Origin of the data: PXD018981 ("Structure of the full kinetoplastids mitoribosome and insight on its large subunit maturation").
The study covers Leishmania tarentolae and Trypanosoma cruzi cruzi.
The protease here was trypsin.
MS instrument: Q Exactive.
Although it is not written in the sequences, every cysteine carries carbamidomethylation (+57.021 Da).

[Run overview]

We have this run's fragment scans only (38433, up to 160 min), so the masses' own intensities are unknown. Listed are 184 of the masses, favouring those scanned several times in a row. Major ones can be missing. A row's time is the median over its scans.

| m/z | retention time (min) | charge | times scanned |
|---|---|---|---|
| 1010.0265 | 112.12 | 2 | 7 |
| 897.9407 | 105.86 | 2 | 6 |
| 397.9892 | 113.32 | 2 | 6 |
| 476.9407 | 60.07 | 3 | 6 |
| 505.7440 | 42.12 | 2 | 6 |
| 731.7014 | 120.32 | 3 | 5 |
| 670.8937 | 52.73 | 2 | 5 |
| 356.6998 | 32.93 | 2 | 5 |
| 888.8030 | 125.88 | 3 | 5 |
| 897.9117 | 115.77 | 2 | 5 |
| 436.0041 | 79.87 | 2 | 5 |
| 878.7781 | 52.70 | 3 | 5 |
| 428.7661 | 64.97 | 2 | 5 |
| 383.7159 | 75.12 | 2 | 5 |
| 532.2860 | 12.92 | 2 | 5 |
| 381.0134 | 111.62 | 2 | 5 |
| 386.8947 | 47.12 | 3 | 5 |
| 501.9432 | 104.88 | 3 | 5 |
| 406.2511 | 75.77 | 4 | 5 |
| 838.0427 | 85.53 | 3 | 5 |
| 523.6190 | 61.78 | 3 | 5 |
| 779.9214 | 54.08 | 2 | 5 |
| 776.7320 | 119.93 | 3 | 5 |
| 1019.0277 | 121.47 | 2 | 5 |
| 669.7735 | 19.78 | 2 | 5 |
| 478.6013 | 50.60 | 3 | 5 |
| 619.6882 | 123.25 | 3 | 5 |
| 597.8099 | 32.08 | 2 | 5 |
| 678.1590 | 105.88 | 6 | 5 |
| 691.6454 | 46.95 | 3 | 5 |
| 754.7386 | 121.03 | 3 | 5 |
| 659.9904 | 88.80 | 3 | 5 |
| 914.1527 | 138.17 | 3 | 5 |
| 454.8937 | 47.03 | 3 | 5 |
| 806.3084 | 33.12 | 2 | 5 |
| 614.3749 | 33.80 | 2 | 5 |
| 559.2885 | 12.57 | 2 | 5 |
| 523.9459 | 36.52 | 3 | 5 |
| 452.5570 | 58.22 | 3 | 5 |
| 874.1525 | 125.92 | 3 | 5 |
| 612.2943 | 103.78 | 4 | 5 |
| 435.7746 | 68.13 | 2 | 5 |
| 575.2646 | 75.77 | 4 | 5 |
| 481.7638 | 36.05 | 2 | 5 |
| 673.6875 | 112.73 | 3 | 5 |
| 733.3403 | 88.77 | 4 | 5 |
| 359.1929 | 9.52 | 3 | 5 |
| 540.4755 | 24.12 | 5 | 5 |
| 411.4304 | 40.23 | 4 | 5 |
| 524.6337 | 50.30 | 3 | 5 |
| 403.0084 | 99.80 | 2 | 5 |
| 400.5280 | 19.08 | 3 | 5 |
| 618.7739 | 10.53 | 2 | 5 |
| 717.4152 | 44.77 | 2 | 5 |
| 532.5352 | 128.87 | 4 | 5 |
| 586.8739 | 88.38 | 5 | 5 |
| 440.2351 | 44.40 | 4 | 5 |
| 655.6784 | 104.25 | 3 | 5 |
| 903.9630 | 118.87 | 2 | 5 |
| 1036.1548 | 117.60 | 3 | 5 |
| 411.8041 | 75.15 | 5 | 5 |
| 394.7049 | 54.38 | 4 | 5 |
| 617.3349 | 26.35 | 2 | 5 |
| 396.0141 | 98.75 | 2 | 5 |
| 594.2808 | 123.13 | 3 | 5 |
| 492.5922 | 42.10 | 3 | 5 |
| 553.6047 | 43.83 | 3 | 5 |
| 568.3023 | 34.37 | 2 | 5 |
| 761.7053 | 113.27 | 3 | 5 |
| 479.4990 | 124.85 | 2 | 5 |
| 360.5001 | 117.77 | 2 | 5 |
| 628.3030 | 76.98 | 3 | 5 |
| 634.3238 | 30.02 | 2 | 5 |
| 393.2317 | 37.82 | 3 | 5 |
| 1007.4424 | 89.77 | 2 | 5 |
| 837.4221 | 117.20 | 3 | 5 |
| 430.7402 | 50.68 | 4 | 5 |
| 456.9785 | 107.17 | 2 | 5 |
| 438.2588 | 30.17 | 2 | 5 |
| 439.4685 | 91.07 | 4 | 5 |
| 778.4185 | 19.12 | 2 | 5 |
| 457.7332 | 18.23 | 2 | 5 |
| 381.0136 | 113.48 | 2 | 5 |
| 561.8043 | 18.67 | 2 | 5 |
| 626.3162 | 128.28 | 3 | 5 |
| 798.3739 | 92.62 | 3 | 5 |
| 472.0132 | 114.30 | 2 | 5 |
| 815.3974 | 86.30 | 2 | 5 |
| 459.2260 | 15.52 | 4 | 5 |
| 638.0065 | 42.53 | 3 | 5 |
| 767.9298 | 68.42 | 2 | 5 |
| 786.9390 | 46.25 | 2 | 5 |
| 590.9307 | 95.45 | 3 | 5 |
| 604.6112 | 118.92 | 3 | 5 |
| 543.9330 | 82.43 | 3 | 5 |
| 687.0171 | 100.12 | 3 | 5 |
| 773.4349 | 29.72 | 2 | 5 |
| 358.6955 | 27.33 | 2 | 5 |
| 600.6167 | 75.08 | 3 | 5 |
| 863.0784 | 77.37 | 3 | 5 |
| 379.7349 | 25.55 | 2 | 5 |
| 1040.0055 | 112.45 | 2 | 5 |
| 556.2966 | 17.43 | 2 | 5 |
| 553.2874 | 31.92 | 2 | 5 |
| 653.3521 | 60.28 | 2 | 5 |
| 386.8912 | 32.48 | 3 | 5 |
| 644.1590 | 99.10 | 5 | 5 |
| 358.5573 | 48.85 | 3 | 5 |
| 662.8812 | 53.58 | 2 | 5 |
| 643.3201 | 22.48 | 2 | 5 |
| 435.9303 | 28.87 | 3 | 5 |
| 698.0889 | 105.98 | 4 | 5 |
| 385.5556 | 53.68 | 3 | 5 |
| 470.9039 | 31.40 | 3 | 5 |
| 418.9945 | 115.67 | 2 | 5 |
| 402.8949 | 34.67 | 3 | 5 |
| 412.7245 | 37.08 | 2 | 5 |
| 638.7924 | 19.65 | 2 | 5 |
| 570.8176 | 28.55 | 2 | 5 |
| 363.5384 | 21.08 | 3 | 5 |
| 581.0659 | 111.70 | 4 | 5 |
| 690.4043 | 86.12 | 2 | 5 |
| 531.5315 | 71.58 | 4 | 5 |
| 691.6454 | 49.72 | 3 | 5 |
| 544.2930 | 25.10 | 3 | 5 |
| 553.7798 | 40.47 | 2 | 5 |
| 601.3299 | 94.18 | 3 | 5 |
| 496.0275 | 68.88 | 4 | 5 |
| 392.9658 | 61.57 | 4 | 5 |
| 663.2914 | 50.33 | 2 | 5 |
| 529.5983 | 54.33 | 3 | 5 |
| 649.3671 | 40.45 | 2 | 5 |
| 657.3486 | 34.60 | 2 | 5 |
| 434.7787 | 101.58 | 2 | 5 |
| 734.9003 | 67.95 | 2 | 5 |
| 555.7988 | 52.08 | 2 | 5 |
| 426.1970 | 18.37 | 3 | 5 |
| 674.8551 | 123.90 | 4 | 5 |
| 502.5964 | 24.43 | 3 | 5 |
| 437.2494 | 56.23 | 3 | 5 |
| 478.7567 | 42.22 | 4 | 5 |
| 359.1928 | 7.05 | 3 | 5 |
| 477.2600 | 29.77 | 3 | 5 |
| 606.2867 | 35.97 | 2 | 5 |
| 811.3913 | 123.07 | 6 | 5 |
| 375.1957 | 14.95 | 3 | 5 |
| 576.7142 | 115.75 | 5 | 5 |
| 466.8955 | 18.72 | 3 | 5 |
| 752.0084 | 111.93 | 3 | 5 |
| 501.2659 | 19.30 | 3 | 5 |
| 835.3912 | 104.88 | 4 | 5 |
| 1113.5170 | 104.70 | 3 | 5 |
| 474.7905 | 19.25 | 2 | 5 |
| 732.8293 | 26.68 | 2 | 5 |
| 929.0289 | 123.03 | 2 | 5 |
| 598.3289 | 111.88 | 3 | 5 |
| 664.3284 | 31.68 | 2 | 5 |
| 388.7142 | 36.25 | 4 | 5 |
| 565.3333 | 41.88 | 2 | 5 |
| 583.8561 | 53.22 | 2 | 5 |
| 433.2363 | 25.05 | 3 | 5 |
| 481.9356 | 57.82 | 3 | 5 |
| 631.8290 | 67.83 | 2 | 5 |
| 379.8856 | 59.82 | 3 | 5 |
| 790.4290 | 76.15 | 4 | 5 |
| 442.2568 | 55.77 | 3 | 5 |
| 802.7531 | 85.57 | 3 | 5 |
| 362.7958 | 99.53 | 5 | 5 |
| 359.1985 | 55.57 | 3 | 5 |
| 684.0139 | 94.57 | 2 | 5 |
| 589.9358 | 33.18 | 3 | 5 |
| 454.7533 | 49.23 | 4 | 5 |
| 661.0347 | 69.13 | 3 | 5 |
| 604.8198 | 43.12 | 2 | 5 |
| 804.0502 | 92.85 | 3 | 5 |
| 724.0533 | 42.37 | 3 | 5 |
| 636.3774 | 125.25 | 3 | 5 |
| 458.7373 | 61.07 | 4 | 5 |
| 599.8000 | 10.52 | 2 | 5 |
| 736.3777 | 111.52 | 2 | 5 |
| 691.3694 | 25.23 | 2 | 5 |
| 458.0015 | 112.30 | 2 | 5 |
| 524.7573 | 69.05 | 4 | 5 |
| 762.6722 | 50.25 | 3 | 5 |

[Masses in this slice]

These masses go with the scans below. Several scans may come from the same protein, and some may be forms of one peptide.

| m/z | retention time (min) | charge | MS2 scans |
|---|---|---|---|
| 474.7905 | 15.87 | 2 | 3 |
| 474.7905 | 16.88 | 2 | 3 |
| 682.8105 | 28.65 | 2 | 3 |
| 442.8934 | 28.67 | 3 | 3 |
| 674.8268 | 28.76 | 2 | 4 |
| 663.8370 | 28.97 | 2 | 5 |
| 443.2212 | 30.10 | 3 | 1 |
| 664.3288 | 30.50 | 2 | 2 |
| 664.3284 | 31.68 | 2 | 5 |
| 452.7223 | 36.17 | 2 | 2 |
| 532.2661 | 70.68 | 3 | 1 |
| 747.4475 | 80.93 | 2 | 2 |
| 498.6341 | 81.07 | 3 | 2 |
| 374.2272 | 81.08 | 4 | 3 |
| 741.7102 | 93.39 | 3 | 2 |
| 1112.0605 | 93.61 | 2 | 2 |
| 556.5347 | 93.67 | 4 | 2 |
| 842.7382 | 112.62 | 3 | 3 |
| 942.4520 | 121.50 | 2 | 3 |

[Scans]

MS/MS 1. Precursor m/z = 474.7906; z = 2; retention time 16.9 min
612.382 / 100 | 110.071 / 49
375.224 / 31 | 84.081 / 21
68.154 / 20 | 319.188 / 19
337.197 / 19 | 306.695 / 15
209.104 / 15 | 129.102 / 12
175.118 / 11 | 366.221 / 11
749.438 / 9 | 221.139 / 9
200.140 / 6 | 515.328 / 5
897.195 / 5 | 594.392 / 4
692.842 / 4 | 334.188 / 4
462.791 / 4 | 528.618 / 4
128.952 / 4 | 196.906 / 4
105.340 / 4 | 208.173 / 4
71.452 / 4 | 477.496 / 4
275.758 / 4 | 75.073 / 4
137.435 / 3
Ion assignments:
y1 +R	175.12
y4 +VLQ	515.33
y5 +P	612.38
y5^2	306.70
y6 +H	749.44
y6^2	375.22
b2 +KA	200.14
b3 +H	337.20
b3-18	319.19
internal AH	209.10
internal HPV	334.19
K-17 immonium	84.08
H immonium	110.07
Peptide: KAHPVLQR, probability 99%
From: Transketolase-like pyrimidine-binding domain-containing protein (ECC02_003655, A0A7J6YAD1, Trypanosoma cruzi)

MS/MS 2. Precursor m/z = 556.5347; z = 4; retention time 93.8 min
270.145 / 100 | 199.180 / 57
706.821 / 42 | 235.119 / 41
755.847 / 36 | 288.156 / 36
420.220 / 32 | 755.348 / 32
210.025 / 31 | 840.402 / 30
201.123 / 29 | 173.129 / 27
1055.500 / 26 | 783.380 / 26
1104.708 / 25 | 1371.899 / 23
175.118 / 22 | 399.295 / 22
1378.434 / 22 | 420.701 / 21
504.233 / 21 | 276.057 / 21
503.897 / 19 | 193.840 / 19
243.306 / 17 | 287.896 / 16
Ion assignments:
y1 +R	175.12
y4 +SSA	420.22
y7 +PEH	783.38
y8 +G	840.40
y8^2	420.70
y11 +SGA	1055.50
y14^2 +HGY	706.82
y15^2 +P	755.35
y15^3	503.90
b3 +SSL	288.16
b3-18	270.15
internal SL-28	173.13
internal SL	201.12
internal PH	235.12
y15^3 M+1	504.23
y15^2 M+1	755.85
Peptide: SSLILSLPHGYSGAGPEHSSAR, probability 90%
From: Transketolase-like pyrimidine-binding domain-containing protein (ECC02_003655, A0A7J6YAD1, Trypanosoma cruzi)

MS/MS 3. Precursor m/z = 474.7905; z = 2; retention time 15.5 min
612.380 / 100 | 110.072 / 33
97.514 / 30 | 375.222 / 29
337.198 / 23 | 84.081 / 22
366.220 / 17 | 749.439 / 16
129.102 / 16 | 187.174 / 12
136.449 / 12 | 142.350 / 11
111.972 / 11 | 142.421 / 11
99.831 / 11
The same precursor as scan 1. Shared peaks include that scan's b3, y5, y6 and y6^2.
Ion assignments:
y5	612.38
y6 +H	749.44
y6^2	375.22
b3 +KAH	337.20
K-17 immonium	84.08
H immonium	110.07
Peptide: KAHPVLQR, probability 90%
From: Transketolase-like pyrimidine-binding domain-containing protein (ECC02_003655, A0A7J6YAD1, Trypanosoma cruzi)

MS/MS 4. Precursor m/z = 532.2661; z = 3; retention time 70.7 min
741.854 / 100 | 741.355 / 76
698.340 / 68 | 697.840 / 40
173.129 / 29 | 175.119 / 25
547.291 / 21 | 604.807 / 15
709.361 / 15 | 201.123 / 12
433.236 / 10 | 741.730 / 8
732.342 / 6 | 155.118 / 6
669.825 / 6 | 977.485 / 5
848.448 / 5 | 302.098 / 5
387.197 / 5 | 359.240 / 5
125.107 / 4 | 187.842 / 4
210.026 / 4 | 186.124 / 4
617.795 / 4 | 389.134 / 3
Ion assignments:
y1 +R	175.12
y6	709.36
y7^2 +R	433.24
y9^2 +VE	547.29
y10^2 +D	604.81
y12^2 +GE	697.84
y13^2 +S	741.36
b2 +LS	201.12
y3-17	387.20
y7-17	848.45
y8-17	977.49
y13-18^2	732.34
a2	173.13
internal GED	302.10
y13^2 M+1	741.85
Peptide: LSGEDVERGTFTQR, probability 99%
From: Transketolase-like pyrimidine-binding domain-containing protein (ECC02_003655, A0A7J6YAD1, Trypanosoma cruzi)

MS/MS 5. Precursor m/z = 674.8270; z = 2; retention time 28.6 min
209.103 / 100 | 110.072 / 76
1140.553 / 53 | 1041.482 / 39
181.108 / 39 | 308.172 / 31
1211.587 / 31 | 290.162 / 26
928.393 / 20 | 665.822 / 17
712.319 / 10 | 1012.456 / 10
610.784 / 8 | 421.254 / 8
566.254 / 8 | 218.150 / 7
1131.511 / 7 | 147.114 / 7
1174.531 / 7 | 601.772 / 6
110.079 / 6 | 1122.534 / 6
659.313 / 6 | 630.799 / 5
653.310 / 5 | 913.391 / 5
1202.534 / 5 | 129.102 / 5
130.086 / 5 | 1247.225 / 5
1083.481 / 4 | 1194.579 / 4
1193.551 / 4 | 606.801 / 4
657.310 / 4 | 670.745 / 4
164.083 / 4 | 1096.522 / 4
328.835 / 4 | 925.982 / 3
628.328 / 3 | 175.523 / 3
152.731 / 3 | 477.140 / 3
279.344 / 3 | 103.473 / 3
Ion assignments:
y1 +K	147.11
y2 +A	218.15
y6	712.32
y8 +TD	928.39
y9 +I	1041.48
y10 +V	1140.55
y11 +A	1211.59
b2 +HA	209.10
b3 +V	308.17
b4 +I	421.25
b10	1131.51
b10^2	566.25
b11 +A	1202.53
b11^2	601.77
y1-18	129.10
y1-17	130.09
y10-18	1122.53
y11-17	1194.58
b3-18	290.16
a2	181.11
p-18^2	665.82
H immonium	110.07
Peptide: HAVITDQETNAK with a sodium ion in place of a proton (+21.982 Da); the site is not settled, probability 90%
From: Transketolase-like pyrimidine-binding domain-containing protein (ECC02_003655, A0A7J6YAD1, Trypanosoma cruzi)

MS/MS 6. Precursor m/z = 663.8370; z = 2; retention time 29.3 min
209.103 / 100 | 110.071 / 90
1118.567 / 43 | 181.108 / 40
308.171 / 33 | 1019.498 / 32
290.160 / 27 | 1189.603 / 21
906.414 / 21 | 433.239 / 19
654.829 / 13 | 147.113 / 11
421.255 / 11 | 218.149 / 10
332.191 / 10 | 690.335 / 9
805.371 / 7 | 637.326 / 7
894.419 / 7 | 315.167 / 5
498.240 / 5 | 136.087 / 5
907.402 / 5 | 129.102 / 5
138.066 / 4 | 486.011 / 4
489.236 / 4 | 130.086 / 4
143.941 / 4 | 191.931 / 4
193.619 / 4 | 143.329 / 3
Compared with scan 5, this peptide measures about 21.98 Da lighter. The peaks in common include that scan's b2, b3, b4, y1 and y2. Moved by the same mass: scan 5's y6 to 690.34, y8 to 906.41, y9 to 1019.50, y10 to 1118.57, y11 to 1189.60.
Ion assignments:
y1 +K	147.11
y2 +A	218.15
y3 +N	332.19
y4 +T	433.24
y6 +QE	690.34
y7 +D	805.37
y8 +T	906.41
y9 +I	1019.50
y10 +V	1118.57
y11 +A	1189.60
b2 +HA	209.10
b3 +V	308.17
b4 +I	421.26
b6 +TD	637.33
b9^2 +QET	498.24
y1-18	129.10
y1-17	130.09
y3-17	315.17
b3-18	290.16
b9-18^2	489.24
a2	181.11
p-18^2	654.83
H immonium	110.07
Peptide: HAVITDQETNAK, probability 99%
From: Transketolase-like pyrimidine-binding domain-containing protein (ECC02_003655, A0A7J6YAD1, Trypanosoma cruzi)

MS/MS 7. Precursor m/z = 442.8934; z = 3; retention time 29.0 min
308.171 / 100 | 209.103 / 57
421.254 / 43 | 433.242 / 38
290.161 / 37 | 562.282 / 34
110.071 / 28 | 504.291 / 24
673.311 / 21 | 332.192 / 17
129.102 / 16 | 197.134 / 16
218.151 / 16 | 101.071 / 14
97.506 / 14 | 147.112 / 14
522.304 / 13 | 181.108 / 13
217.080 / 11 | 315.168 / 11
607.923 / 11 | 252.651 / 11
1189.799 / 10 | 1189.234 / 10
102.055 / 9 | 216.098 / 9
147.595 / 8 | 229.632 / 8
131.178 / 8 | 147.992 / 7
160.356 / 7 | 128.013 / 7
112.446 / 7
The same neutral mass as scan 6, in a different charge state and at about the same time. Recurring here: scan 6's b2, b3, b4, y1, y2, y3 and y4.
Ion assignments:
y1 +K	147.11
y2 +A	218.15
y3 +N	332.19
y4 +T	433.24
y5 +E	562.28
b2 +HA	209.10
b3 +V	308.17
b4 +I	421.25
b5 +T	522.30
y1-18	129.10
y3-17	315.17
y6-17	673.31
b3-18	290.16
b5-18	504.29
b5-18^2	252.65
a2	181.11
internal TN	216.10
internal TD	217.08
Q immonium	101.07
E immonium	102.06
H immonium	110.07
Peptide: HAVITDQETNAK, probability 99%
From: Transketolase-like pyrimidine-binding domain-containing protein (ECC02_003655, A0A7J6YAD1, Trypanosoma cruzi)

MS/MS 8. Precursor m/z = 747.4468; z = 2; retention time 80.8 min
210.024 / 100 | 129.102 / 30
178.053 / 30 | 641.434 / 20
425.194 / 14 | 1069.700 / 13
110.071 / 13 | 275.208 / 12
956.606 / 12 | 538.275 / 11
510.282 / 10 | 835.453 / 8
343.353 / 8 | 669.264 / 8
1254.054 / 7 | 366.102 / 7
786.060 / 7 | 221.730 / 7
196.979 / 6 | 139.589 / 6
Ion assignments:
y2 +KK	275.21
y6	641.43
y9 +TTI	956.61
y10 +I	1069.70
b4	425.19
b5 +I	538.28
b8-18	835.45
a2	129.10
a5	510.28
H immonium	110.07
Peptide: VGMHITTIPIGVKK, probability 90%
From: Transketolase-like pyrimidine-binding domain-containing protein (ECC02_003655, A0A7J6YAD1, Trypanosoma cruzi)

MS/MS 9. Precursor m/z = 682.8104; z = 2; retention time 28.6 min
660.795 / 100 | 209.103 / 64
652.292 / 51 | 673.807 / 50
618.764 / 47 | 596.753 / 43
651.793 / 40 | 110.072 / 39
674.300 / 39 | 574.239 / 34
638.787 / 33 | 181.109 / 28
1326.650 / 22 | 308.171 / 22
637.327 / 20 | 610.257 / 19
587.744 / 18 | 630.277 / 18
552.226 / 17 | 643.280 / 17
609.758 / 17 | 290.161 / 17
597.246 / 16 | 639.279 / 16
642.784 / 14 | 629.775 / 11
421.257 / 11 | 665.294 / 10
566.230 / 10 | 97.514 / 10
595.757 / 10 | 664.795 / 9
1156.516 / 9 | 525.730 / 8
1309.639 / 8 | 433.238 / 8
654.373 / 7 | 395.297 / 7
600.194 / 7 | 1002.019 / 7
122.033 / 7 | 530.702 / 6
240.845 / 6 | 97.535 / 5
Relative to scan 6, this peptide measures about 37.95 Da heavier. The peaks in common include scan 6's b2, b3, b4, b6 and y4. Moved by the same mass: scan 6's y10 to 1156.52.
Ion assignments:
y4	433.24
y10	1156.52
b2 +HA	209.10
b3 +V	308.17
b4 +I	421.26
b6 +TD	637.33
b10^2	574.24
b11^2 +A	609.76
b3-18	290.16
a2	181.11
p-18^2	673.81
p-17^2	674.30
H immonium	110.07
b11^2 M+1	610.26
Peptide: HAVITDQETNAK plus a calcium ion in place of two protons (+37.947 Da), site not determined, probability 90%
From: Transketolase-like pyrimidine-binding domain-containing protein (ECC02_003655, A0A7J6YAD1, Trypanosoma cruzi)

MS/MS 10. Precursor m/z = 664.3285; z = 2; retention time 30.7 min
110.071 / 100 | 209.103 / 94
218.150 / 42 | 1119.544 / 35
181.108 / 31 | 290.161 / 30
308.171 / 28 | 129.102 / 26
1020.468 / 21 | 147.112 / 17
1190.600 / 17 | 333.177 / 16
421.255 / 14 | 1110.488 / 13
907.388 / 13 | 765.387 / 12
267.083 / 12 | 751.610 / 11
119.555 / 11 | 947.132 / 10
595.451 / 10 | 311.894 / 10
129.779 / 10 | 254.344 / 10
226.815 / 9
Relative to scan 6, this peptide measures about 0.98 Da heavier. Shared peaks include that scan's b2, b3, b4, y1 and y2. Shifted by that mass: scan 6's y3 to 333.18, y8 to 907.39, y9 to 1020.47, y10 to 1119.54, y11 to 1190.60.
Ion assignments:
y1 +K	147.11
y2 +A	218.15
y3 +N(deam)	333.18
y8	907.39
y9 +I	1020.47
y10 +V	1119.54
y11 +A	1190.60
b2 +HA	209.10
b3 +V	308.17
b4 +I	421.26
b7 +TDQ	765.39
b10 +ETN(deam)	1110.49
y1-18	129.10
b3-18	290.16
a2	181.11
H immonium	110.07
Peptide: HAVITDQETN(deam)AK, probability 99%
From: Transketolase-like pyrimidine-binding domain-containing protein (ECC02_003655, A0A7J6YAD1, Trypanosoma cruzi)

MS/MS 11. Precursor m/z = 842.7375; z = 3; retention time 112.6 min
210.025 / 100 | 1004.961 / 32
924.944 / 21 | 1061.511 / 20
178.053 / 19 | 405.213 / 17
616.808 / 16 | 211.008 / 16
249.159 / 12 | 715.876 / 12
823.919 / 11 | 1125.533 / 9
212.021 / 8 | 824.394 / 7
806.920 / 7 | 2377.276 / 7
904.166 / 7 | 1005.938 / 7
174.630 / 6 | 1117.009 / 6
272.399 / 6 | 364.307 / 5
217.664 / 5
Ion assignments:
y11^2	616.81
y13^2 +VV	715.88
y15^2 +TD	823.92
y17^2 +SD	924.94
y18^2 +C	1004.96
y19^2 +L	1061.51
y20^2 +Q	1125.53
b3 +YLQ	405.21
y20-17^2	1117.01
a2	249.16
Peptide: YLQLCSDTDVVPGNFRQESAAR, probability 90%
From: Transketolase-like pyrimidine-binding domain-containing protein (ECC02_003655, A0A7J6YAD1, Trypanosoma cruzi)

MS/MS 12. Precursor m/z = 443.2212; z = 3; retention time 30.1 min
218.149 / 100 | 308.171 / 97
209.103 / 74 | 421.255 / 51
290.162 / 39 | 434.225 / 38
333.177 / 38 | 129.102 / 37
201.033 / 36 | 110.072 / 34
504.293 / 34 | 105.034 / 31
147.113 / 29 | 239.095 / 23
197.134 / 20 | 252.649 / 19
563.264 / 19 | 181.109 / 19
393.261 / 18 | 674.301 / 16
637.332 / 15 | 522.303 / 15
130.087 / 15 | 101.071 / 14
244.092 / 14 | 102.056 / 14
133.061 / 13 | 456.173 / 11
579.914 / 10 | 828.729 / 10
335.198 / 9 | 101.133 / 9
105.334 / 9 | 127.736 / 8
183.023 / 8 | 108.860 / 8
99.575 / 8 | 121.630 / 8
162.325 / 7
The same neutral mass as scan 10, in a different charge state. The peaks in common include that scan's b2, b3, b4, y1, y2 and y3.
Ion assignments:
y1 +K	147.11
y2 +A	218.15
y3 +N(deam)	333.18
y4 +T	434.23
y5 +E	563.26
b2 +HA	209.10
b3 +V	308.17
b4 +I	421.26
b5 +T	522.30
b6 +D	637.33
y1-18	129.10
y1-17	130.09
y6-17	674.30
b3-18	290.16
b5-18	504.29
b5-18^2	252.65
a2	181.11
a4	393.26
internal DQ	244.09
Q immonium	101.07
E immonium	102.06
H immonium	110.07
Peptide: HAVITDQETN(deam)AK, probability 99%
From: Transketolase-like pyrimidine-binding domain-containing protein (ECC02_003655, A0A7J6YAD1, Trypanosoma cruzi)

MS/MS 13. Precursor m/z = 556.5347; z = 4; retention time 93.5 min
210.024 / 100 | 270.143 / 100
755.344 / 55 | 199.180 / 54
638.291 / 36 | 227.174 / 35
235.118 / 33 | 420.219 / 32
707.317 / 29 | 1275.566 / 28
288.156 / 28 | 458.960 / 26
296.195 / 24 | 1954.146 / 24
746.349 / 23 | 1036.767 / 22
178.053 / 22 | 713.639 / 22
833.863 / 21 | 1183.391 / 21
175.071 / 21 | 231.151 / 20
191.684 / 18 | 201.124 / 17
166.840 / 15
The same precursor as scan 2 and at about the same time. Recurring here: scan 2's b3, y4 and y15^2.
Ion assignments:
y4	420.22
y13	1275.57
y13^2	638.29
y15^2 +PH	755.34
b2 +SS	175.07
b3 +L	288.16
y15-18^2	746.35
b3-18	270.14
Peptide: SSLILSLPHGYSGAGPEHSSAR, probability 60% / anything else, probability 40%
From: Transketolase-like pyrimidine-binding domain-containing protein (ECC02_003655, A0A7J6YAD1, Trypanosoma cruzi), if the peptide is right

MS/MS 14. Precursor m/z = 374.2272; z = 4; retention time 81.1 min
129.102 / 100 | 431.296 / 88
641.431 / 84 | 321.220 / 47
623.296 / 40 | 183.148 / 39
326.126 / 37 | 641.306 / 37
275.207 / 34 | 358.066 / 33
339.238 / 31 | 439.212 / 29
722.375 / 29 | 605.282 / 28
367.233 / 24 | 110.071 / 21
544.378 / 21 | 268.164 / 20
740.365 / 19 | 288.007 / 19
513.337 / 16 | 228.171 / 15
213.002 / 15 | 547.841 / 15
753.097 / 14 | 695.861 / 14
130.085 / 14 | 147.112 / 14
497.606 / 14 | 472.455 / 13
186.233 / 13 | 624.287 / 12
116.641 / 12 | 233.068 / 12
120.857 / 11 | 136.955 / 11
Ion assignments:
y1 +K	147.11
y2 +K	275.21
y4 +GV	431.30
y5 +I	544.38
y6 +P	641.43
y6^2	321.22
b7	740.37
y1-17	130.09
a2	129.10
internal VK	228.17
internal PIG	268.16
internal GMH	326.13
internal PIGV	367.23
internal GMHI	439.21
H immonium	110.07
Peptide: VGMHITTIPIGVKK, probability 90%
From: Transketolase-like pyrimidine-binding domain-containing protein (ECC02_003655, A0A7J6YAD1, Trypanosoma cruzi)

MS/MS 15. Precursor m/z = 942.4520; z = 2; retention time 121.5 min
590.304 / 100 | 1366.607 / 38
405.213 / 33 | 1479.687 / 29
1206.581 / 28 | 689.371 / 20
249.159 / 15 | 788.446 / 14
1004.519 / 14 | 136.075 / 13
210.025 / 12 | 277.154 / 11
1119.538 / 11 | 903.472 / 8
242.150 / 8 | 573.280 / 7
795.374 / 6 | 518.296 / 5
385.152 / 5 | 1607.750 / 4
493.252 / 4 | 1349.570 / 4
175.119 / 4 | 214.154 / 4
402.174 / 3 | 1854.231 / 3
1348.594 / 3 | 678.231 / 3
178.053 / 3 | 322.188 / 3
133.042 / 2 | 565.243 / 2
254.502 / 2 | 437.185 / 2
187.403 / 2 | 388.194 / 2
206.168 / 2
Ion assignments:
y1 +R	175.12
y2 +F	322.19
y4 +GN	493.25
y5 +P	590.30
y6 +V	689.37
y7 +V	788.45
y8 +D	903.47
y9 +T	1004.52
y10 +D	1119.54
y11 +S	1206.58
y12 +C	1366.61
y13 +L	1479.69
y14 +Q	1607.75
b2 +YL	277.15
b3 +Q	405.21
b4 +L	518.30
y5-17	573.28
y12-18	1348.59
y12-17	1349.57
y14-18^2	795.37
a2	249.16
internal LQ-28	214.15
internal LQ	242.15
C(cam) immonium	133.04
Y immonium	136.08
Peptide: YLQLCSDTDVVPGNFR, probability 99%
From: Transketolase-like pyrimidine-binding domain-containing protein (ECC02_003655, A0A7J6YAD1, Trypanosoma cruzi)

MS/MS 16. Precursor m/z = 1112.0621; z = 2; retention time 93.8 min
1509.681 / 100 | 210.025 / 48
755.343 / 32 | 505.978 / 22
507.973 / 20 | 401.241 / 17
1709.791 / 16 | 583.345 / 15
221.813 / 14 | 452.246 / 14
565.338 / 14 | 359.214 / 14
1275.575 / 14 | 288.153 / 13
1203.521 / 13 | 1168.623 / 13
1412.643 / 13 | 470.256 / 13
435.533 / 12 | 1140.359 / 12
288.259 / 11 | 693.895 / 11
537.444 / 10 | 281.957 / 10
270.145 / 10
Ion assignments:
y13	1275.58
y14 +H	1412.64
y15 +P	1509.68
y15^2	755.34
y17 +SL	1709.79
b3 +SSL	288.15
b4 +I	401.24
b11	1168.62
b3-18	270.15
b6-18	583.35
Peptide: SSLILSLPHGYSGAGPEHSSAR, probability 90%
From: Transketolase-like pyrimidine-binding domain-containing protein (ECC02_003655, A0A7J6YAD1, Trypanosoma cruzi)

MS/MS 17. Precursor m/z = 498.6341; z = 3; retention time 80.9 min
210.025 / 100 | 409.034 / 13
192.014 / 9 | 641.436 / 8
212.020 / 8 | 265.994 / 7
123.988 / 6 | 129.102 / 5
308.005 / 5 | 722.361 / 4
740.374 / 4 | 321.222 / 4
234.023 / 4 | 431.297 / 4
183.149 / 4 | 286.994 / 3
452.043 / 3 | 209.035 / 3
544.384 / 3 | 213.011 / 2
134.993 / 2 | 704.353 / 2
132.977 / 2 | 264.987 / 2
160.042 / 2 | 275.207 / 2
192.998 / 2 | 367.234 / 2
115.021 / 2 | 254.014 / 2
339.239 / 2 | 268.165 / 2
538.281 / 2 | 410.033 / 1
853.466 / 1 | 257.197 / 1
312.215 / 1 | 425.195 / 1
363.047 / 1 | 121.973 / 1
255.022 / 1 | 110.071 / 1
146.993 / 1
Same neutral mass as scan 14, in a different charge state and at about the same time. Shared peaks include scan 14's b7, y2, y4, y5, y6 and y6^2.
Ion assignments:
y2 +KK	275.21
y4 +GV	431.30
y5 +I	544.38
y6 +P	641.44
y6^2	321.22
b4	425.20
b5 +I	538.28
b7 +TT	740.37
b8 +I	853.47
y2-18	257.20
b7-18	722.36
a2	129.10
H immonium	110.07
Peptide: VGMHITTIPIGVKK, probability 99%
From: Transketolase-like pyrimidine-binding domain-containing protein (ECC02_003655, A0A7J6YAD1, Trypanosoma cruzi)

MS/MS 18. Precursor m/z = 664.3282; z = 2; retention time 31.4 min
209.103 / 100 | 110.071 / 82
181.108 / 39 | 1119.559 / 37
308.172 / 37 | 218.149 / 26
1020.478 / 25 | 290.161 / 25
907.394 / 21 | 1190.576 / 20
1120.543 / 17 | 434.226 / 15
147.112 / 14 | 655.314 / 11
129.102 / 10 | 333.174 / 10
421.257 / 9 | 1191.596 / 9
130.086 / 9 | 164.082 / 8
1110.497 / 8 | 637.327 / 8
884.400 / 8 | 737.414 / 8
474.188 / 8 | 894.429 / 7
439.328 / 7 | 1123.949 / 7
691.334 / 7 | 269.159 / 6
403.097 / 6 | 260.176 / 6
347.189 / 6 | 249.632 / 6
Same neutral mass as scan 12, at another charge. Recurring here: scan 12's b2, b3, b4, b6, y1, y2, y3 and y4.
Ion assignments:
y1 +K	147.11
y2 +A	218.15
y3 +N(deam)	333.17
y4 +T	434.23
y6 +QE	691.33
y8 +TD	907.39
y9 +I	1020.48
y10 +V	1119.56
y11 +A	1190.58
b2 +HA	209.10
b3 +V	308.17
b4 +I	421.26
b6 +TD	637.33
b8 +QE	894.43
b10 +TN(deam)	1110.50
y1-18	129.10
y1-17	130.09
b3-18	290.16
a2	181.11
p-18^2	655.31
H immonium	110.07
Peptide: HAVITDQETN(deam)AK, probability 99%
From: Transketolase-like pyrimidine-binding domain-containing protein (ECC02_003655, A0A7J6YAD1, Trypanosoma cruzi)

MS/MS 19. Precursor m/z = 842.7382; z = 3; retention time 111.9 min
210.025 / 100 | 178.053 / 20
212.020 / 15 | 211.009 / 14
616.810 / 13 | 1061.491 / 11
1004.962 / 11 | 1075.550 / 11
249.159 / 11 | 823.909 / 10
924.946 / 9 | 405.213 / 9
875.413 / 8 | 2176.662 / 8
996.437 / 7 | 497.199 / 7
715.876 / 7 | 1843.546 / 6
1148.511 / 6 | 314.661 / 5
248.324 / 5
The same precursor as scan 11. The peaks in common include scan 11's b3, y11^2, y13^2, y15^2, y17^2, y18^2 and y19^2.
Ion assignments:
y11^2	616.81
y13^2 +VV	715.88
y15^2 +TD	823.91
y17^2 +SD	924.95
y18^2 +C	1004.96
y19^2 +L	1061.49
b3 +YLQ	405.21
y18-17^2	996.44
a2	249.16
Peptide: YLQLCSDTDVVPGNFRQESAAR, probability 90%
From: Transketolase-like pyrimidine-binding domain-containing protein (ECC02_003655, A0A7J6YAD1, Trypanosoma cruzi)

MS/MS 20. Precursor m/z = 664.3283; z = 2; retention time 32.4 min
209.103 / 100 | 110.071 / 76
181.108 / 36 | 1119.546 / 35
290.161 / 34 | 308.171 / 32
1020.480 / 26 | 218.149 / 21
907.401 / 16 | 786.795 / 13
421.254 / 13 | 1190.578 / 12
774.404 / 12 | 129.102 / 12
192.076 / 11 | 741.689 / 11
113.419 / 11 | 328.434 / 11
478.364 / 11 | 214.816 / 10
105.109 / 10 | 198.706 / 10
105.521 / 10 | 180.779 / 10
The same precursor as scan 18. Shared peaks include scan 18's b2, b3, b4, y2, y8, y9, y10 and y11.
Ion assignments:
y2 +AK	218.15
y8	907.40
y9 +I	1020.48
y10 +V	1119.55
y11 +A	1190.58
b2 +HA	209.10
b3 +V	308.17
b4 +I	421.25
y1-18	129.10
b3-18	290.16
a2	181.11
H immonium	110.07
Peptide: HAVITDQETN(deam)AK, probability 70% / HAVITDQ(deam)ETNAK, probability 15%
From: Transketolase-like pyrimidine-binding domain-containing protein (ECC02_003655, A0A7J6YAD1, Trypanosoma cruzi)

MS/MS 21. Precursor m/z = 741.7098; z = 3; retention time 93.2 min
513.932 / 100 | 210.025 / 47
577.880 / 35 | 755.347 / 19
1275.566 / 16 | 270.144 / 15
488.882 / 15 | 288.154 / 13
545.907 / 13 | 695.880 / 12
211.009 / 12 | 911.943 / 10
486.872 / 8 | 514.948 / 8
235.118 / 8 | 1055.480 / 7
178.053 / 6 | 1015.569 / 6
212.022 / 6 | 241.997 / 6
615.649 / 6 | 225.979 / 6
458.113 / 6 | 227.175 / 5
The same neutral mass as scan 16, at another charge. The peaks in common include scan 16's b3, y13 and y15^2.
Ion assignments:
y11	1055.48
y13 +GY	1275.57
y15^2 +PH	755.35
y18^2 +LSL	911.94
b3 +SSL	288.15
b3-18	270.14
Peptide: SSLILSLPHGYSGAGPEHSSAR, probability 60% / anything else, probability 40%
From: Transketolase-like pyrimidine-binding domain-containing protein (ECC02_003655, A0A7J6YAD1, Trypanosoma cruzi), if the peptide is right

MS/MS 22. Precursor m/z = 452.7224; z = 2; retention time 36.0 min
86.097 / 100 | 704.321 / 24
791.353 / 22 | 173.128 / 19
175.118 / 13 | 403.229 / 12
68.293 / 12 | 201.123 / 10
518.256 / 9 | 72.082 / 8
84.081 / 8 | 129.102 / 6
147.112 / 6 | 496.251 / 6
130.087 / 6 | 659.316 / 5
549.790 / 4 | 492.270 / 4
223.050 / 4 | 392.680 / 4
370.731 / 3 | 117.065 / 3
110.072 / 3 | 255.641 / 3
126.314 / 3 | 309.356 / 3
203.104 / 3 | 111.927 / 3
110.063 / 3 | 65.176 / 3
Ion assignments:
y1 +R	175.12
y3 +VE	403.23
y4 +D	518.26
y6 +GE	704.32
y7 +S	791.35
b2 +LS	201.12
a2	173.13
V immonium	72.08
L/I immonium	86.10
Peptide: LSGEDVER, probability 99%
From: Transketolase-like pyrimidine-binding domain-containing protein (ECC02_003655, A0A7J6YAD1, Trypanosoma cruzi)

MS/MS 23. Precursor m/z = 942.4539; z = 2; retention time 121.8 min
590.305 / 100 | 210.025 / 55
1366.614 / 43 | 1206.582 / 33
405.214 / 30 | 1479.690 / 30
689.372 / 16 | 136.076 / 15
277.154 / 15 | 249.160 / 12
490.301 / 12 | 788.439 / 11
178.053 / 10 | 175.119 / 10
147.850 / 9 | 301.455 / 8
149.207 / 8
The same precursor as scan 15 and at about the same time. Shared peaks include that scan's b3, y1, y5, y6, y7, y11, y12 and y13.
Ion assignments:
y1 +R	175.12
y5	590.31
y6 +V	689.37
y7 +V	788.44
y11	1206.58
y12 +C	1366.61
y13 +L	1479.69
b2 +YL	277.15
b3 +Q	405.21
a2	249.16
Y immonium	136.08
Peptide: YLQLCSDTDVVPGNFR, probability 99%
From: Transketolase-like pyrimidine-binding domain-containing protein (ECC02_003655, A0A7J6YAD1, Trypanosoma cruzi)

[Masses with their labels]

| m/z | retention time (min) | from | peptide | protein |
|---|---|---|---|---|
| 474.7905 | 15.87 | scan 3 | KAHPVLQR | Transketolase-like pyrimidine-binding domain-containing protein (A0A7J6YAD1) |
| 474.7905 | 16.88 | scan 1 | KAHPVLQR | Transketolase-like pyrimidine-binding domain-containing protein (A0A7J6YAD1) |
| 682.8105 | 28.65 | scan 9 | HAVITDQETNAK + a calcium ion in place of two protons (+37.947 Da) (site open) | Transketolase-like pyrimidine-binding domain-containing protein (A0A7J6YAD1) |
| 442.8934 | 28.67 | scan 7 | HAVITDQETNAK | Transketolase-like pyrimidine-binding domain-containing protein (A0A7J6YAD1) |
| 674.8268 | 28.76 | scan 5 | HAVITDQETNAK with a sodium ion in place of a proton (+21.982 Da); the site is not settled | Transketolase-like pyrimidine-binding domain-containing protein (A0A7J6YAD1) |
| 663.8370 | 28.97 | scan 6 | HAVITDQETNAK | Transketolase-like pyrimidine-binding domain-containing protein (A0A7J6YAD1) |
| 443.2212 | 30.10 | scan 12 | HAVITDQETN(deam)AK | Transketolase-like pyrimidine-binding domain-containing protein (A0A7J6YAD1) |
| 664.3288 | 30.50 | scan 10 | HAVITDQETN(deam)AK | Transketolase-like pyrimidine-binding domain-containing protein (A0A7J6YAD1) |
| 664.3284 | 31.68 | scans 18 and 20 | HAVITDQETN(deam)AK | Transketolase-like pyrimidine-binding domain-containing protein (A0A7J6YAD1) |
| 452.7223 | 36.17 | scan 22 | LSGEDVER | Transketolase-like pyrimidine-binding domain-containing protein (A0A7J6YAD1) |
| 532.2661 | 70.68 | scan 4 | LSGEDVERGTFTQR | Transketolase-like pyrimidine-binding domain-containing protein (A0A7J6YAD1) |
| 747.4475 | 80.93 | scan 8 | VGMHITTIPIGVKK | Transketolase-like pyrimidine-binding domain-containing protein (A0A7J6YAD1) |
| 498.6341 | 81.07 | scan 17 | VGMHITTIPIGVKK | Transketolase-like pyrimidine-binding domain-containing protein (A0A7J6YAD1) |
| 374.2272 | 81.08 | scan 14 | VGMHITTIPIGVKK | Transketolase-like pyrimidine-binding domain-containing protein (A0A7J6YAD1) |
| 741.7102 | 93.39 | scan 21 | SSLILSLPHGYSGAGPEHSSAR (uncertain) | Transketolase-like pyrimidine-binding domain-containing protein (A0A7J6YAD1), if the peptide is right |
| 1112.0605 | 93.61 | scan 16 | SSLILSLPHGYSGAGPEHSSAR | Transketolase-like pyrimidine-binding domain-containing protein (A0A7J6YAD1) |
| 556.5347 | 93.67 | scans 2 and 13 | SSLILSLPHGYSGAGPEHSSAR | Transketolase-like pyrimidine-binding domain-containing protein (A0A7J6YAD1) |
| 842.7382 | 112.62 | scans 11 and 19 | YLQLCSDTDVVPGNFRQESAAR | Transketolase-like pyrimidine-binding domain-containing protein (A0A7J6YAD1) |
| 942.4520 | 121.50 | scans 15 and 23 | YLQLCSDTDVVPGNFR | Transketolase-like pyrimidine-binding domain-containing protein (A0A7J6YAD1) |

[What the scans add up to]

- Scans 1, 2, 3, 4, 5, 6, 7, 8, 9, 10, 11, 12, 14, 15, 16, 17, 18, 19, 20, 22 and 23: 8 peptides of Transketolase-like pyrimidine-binding domain-containing protein (ECC02_003655, A0A7J6YAD1, Trypanosoma cruzi). These scans cover residues 595-615, 652-677, 751-772 and 776-797 of its 1007 residues. Scans 13 and 21 may belong here too.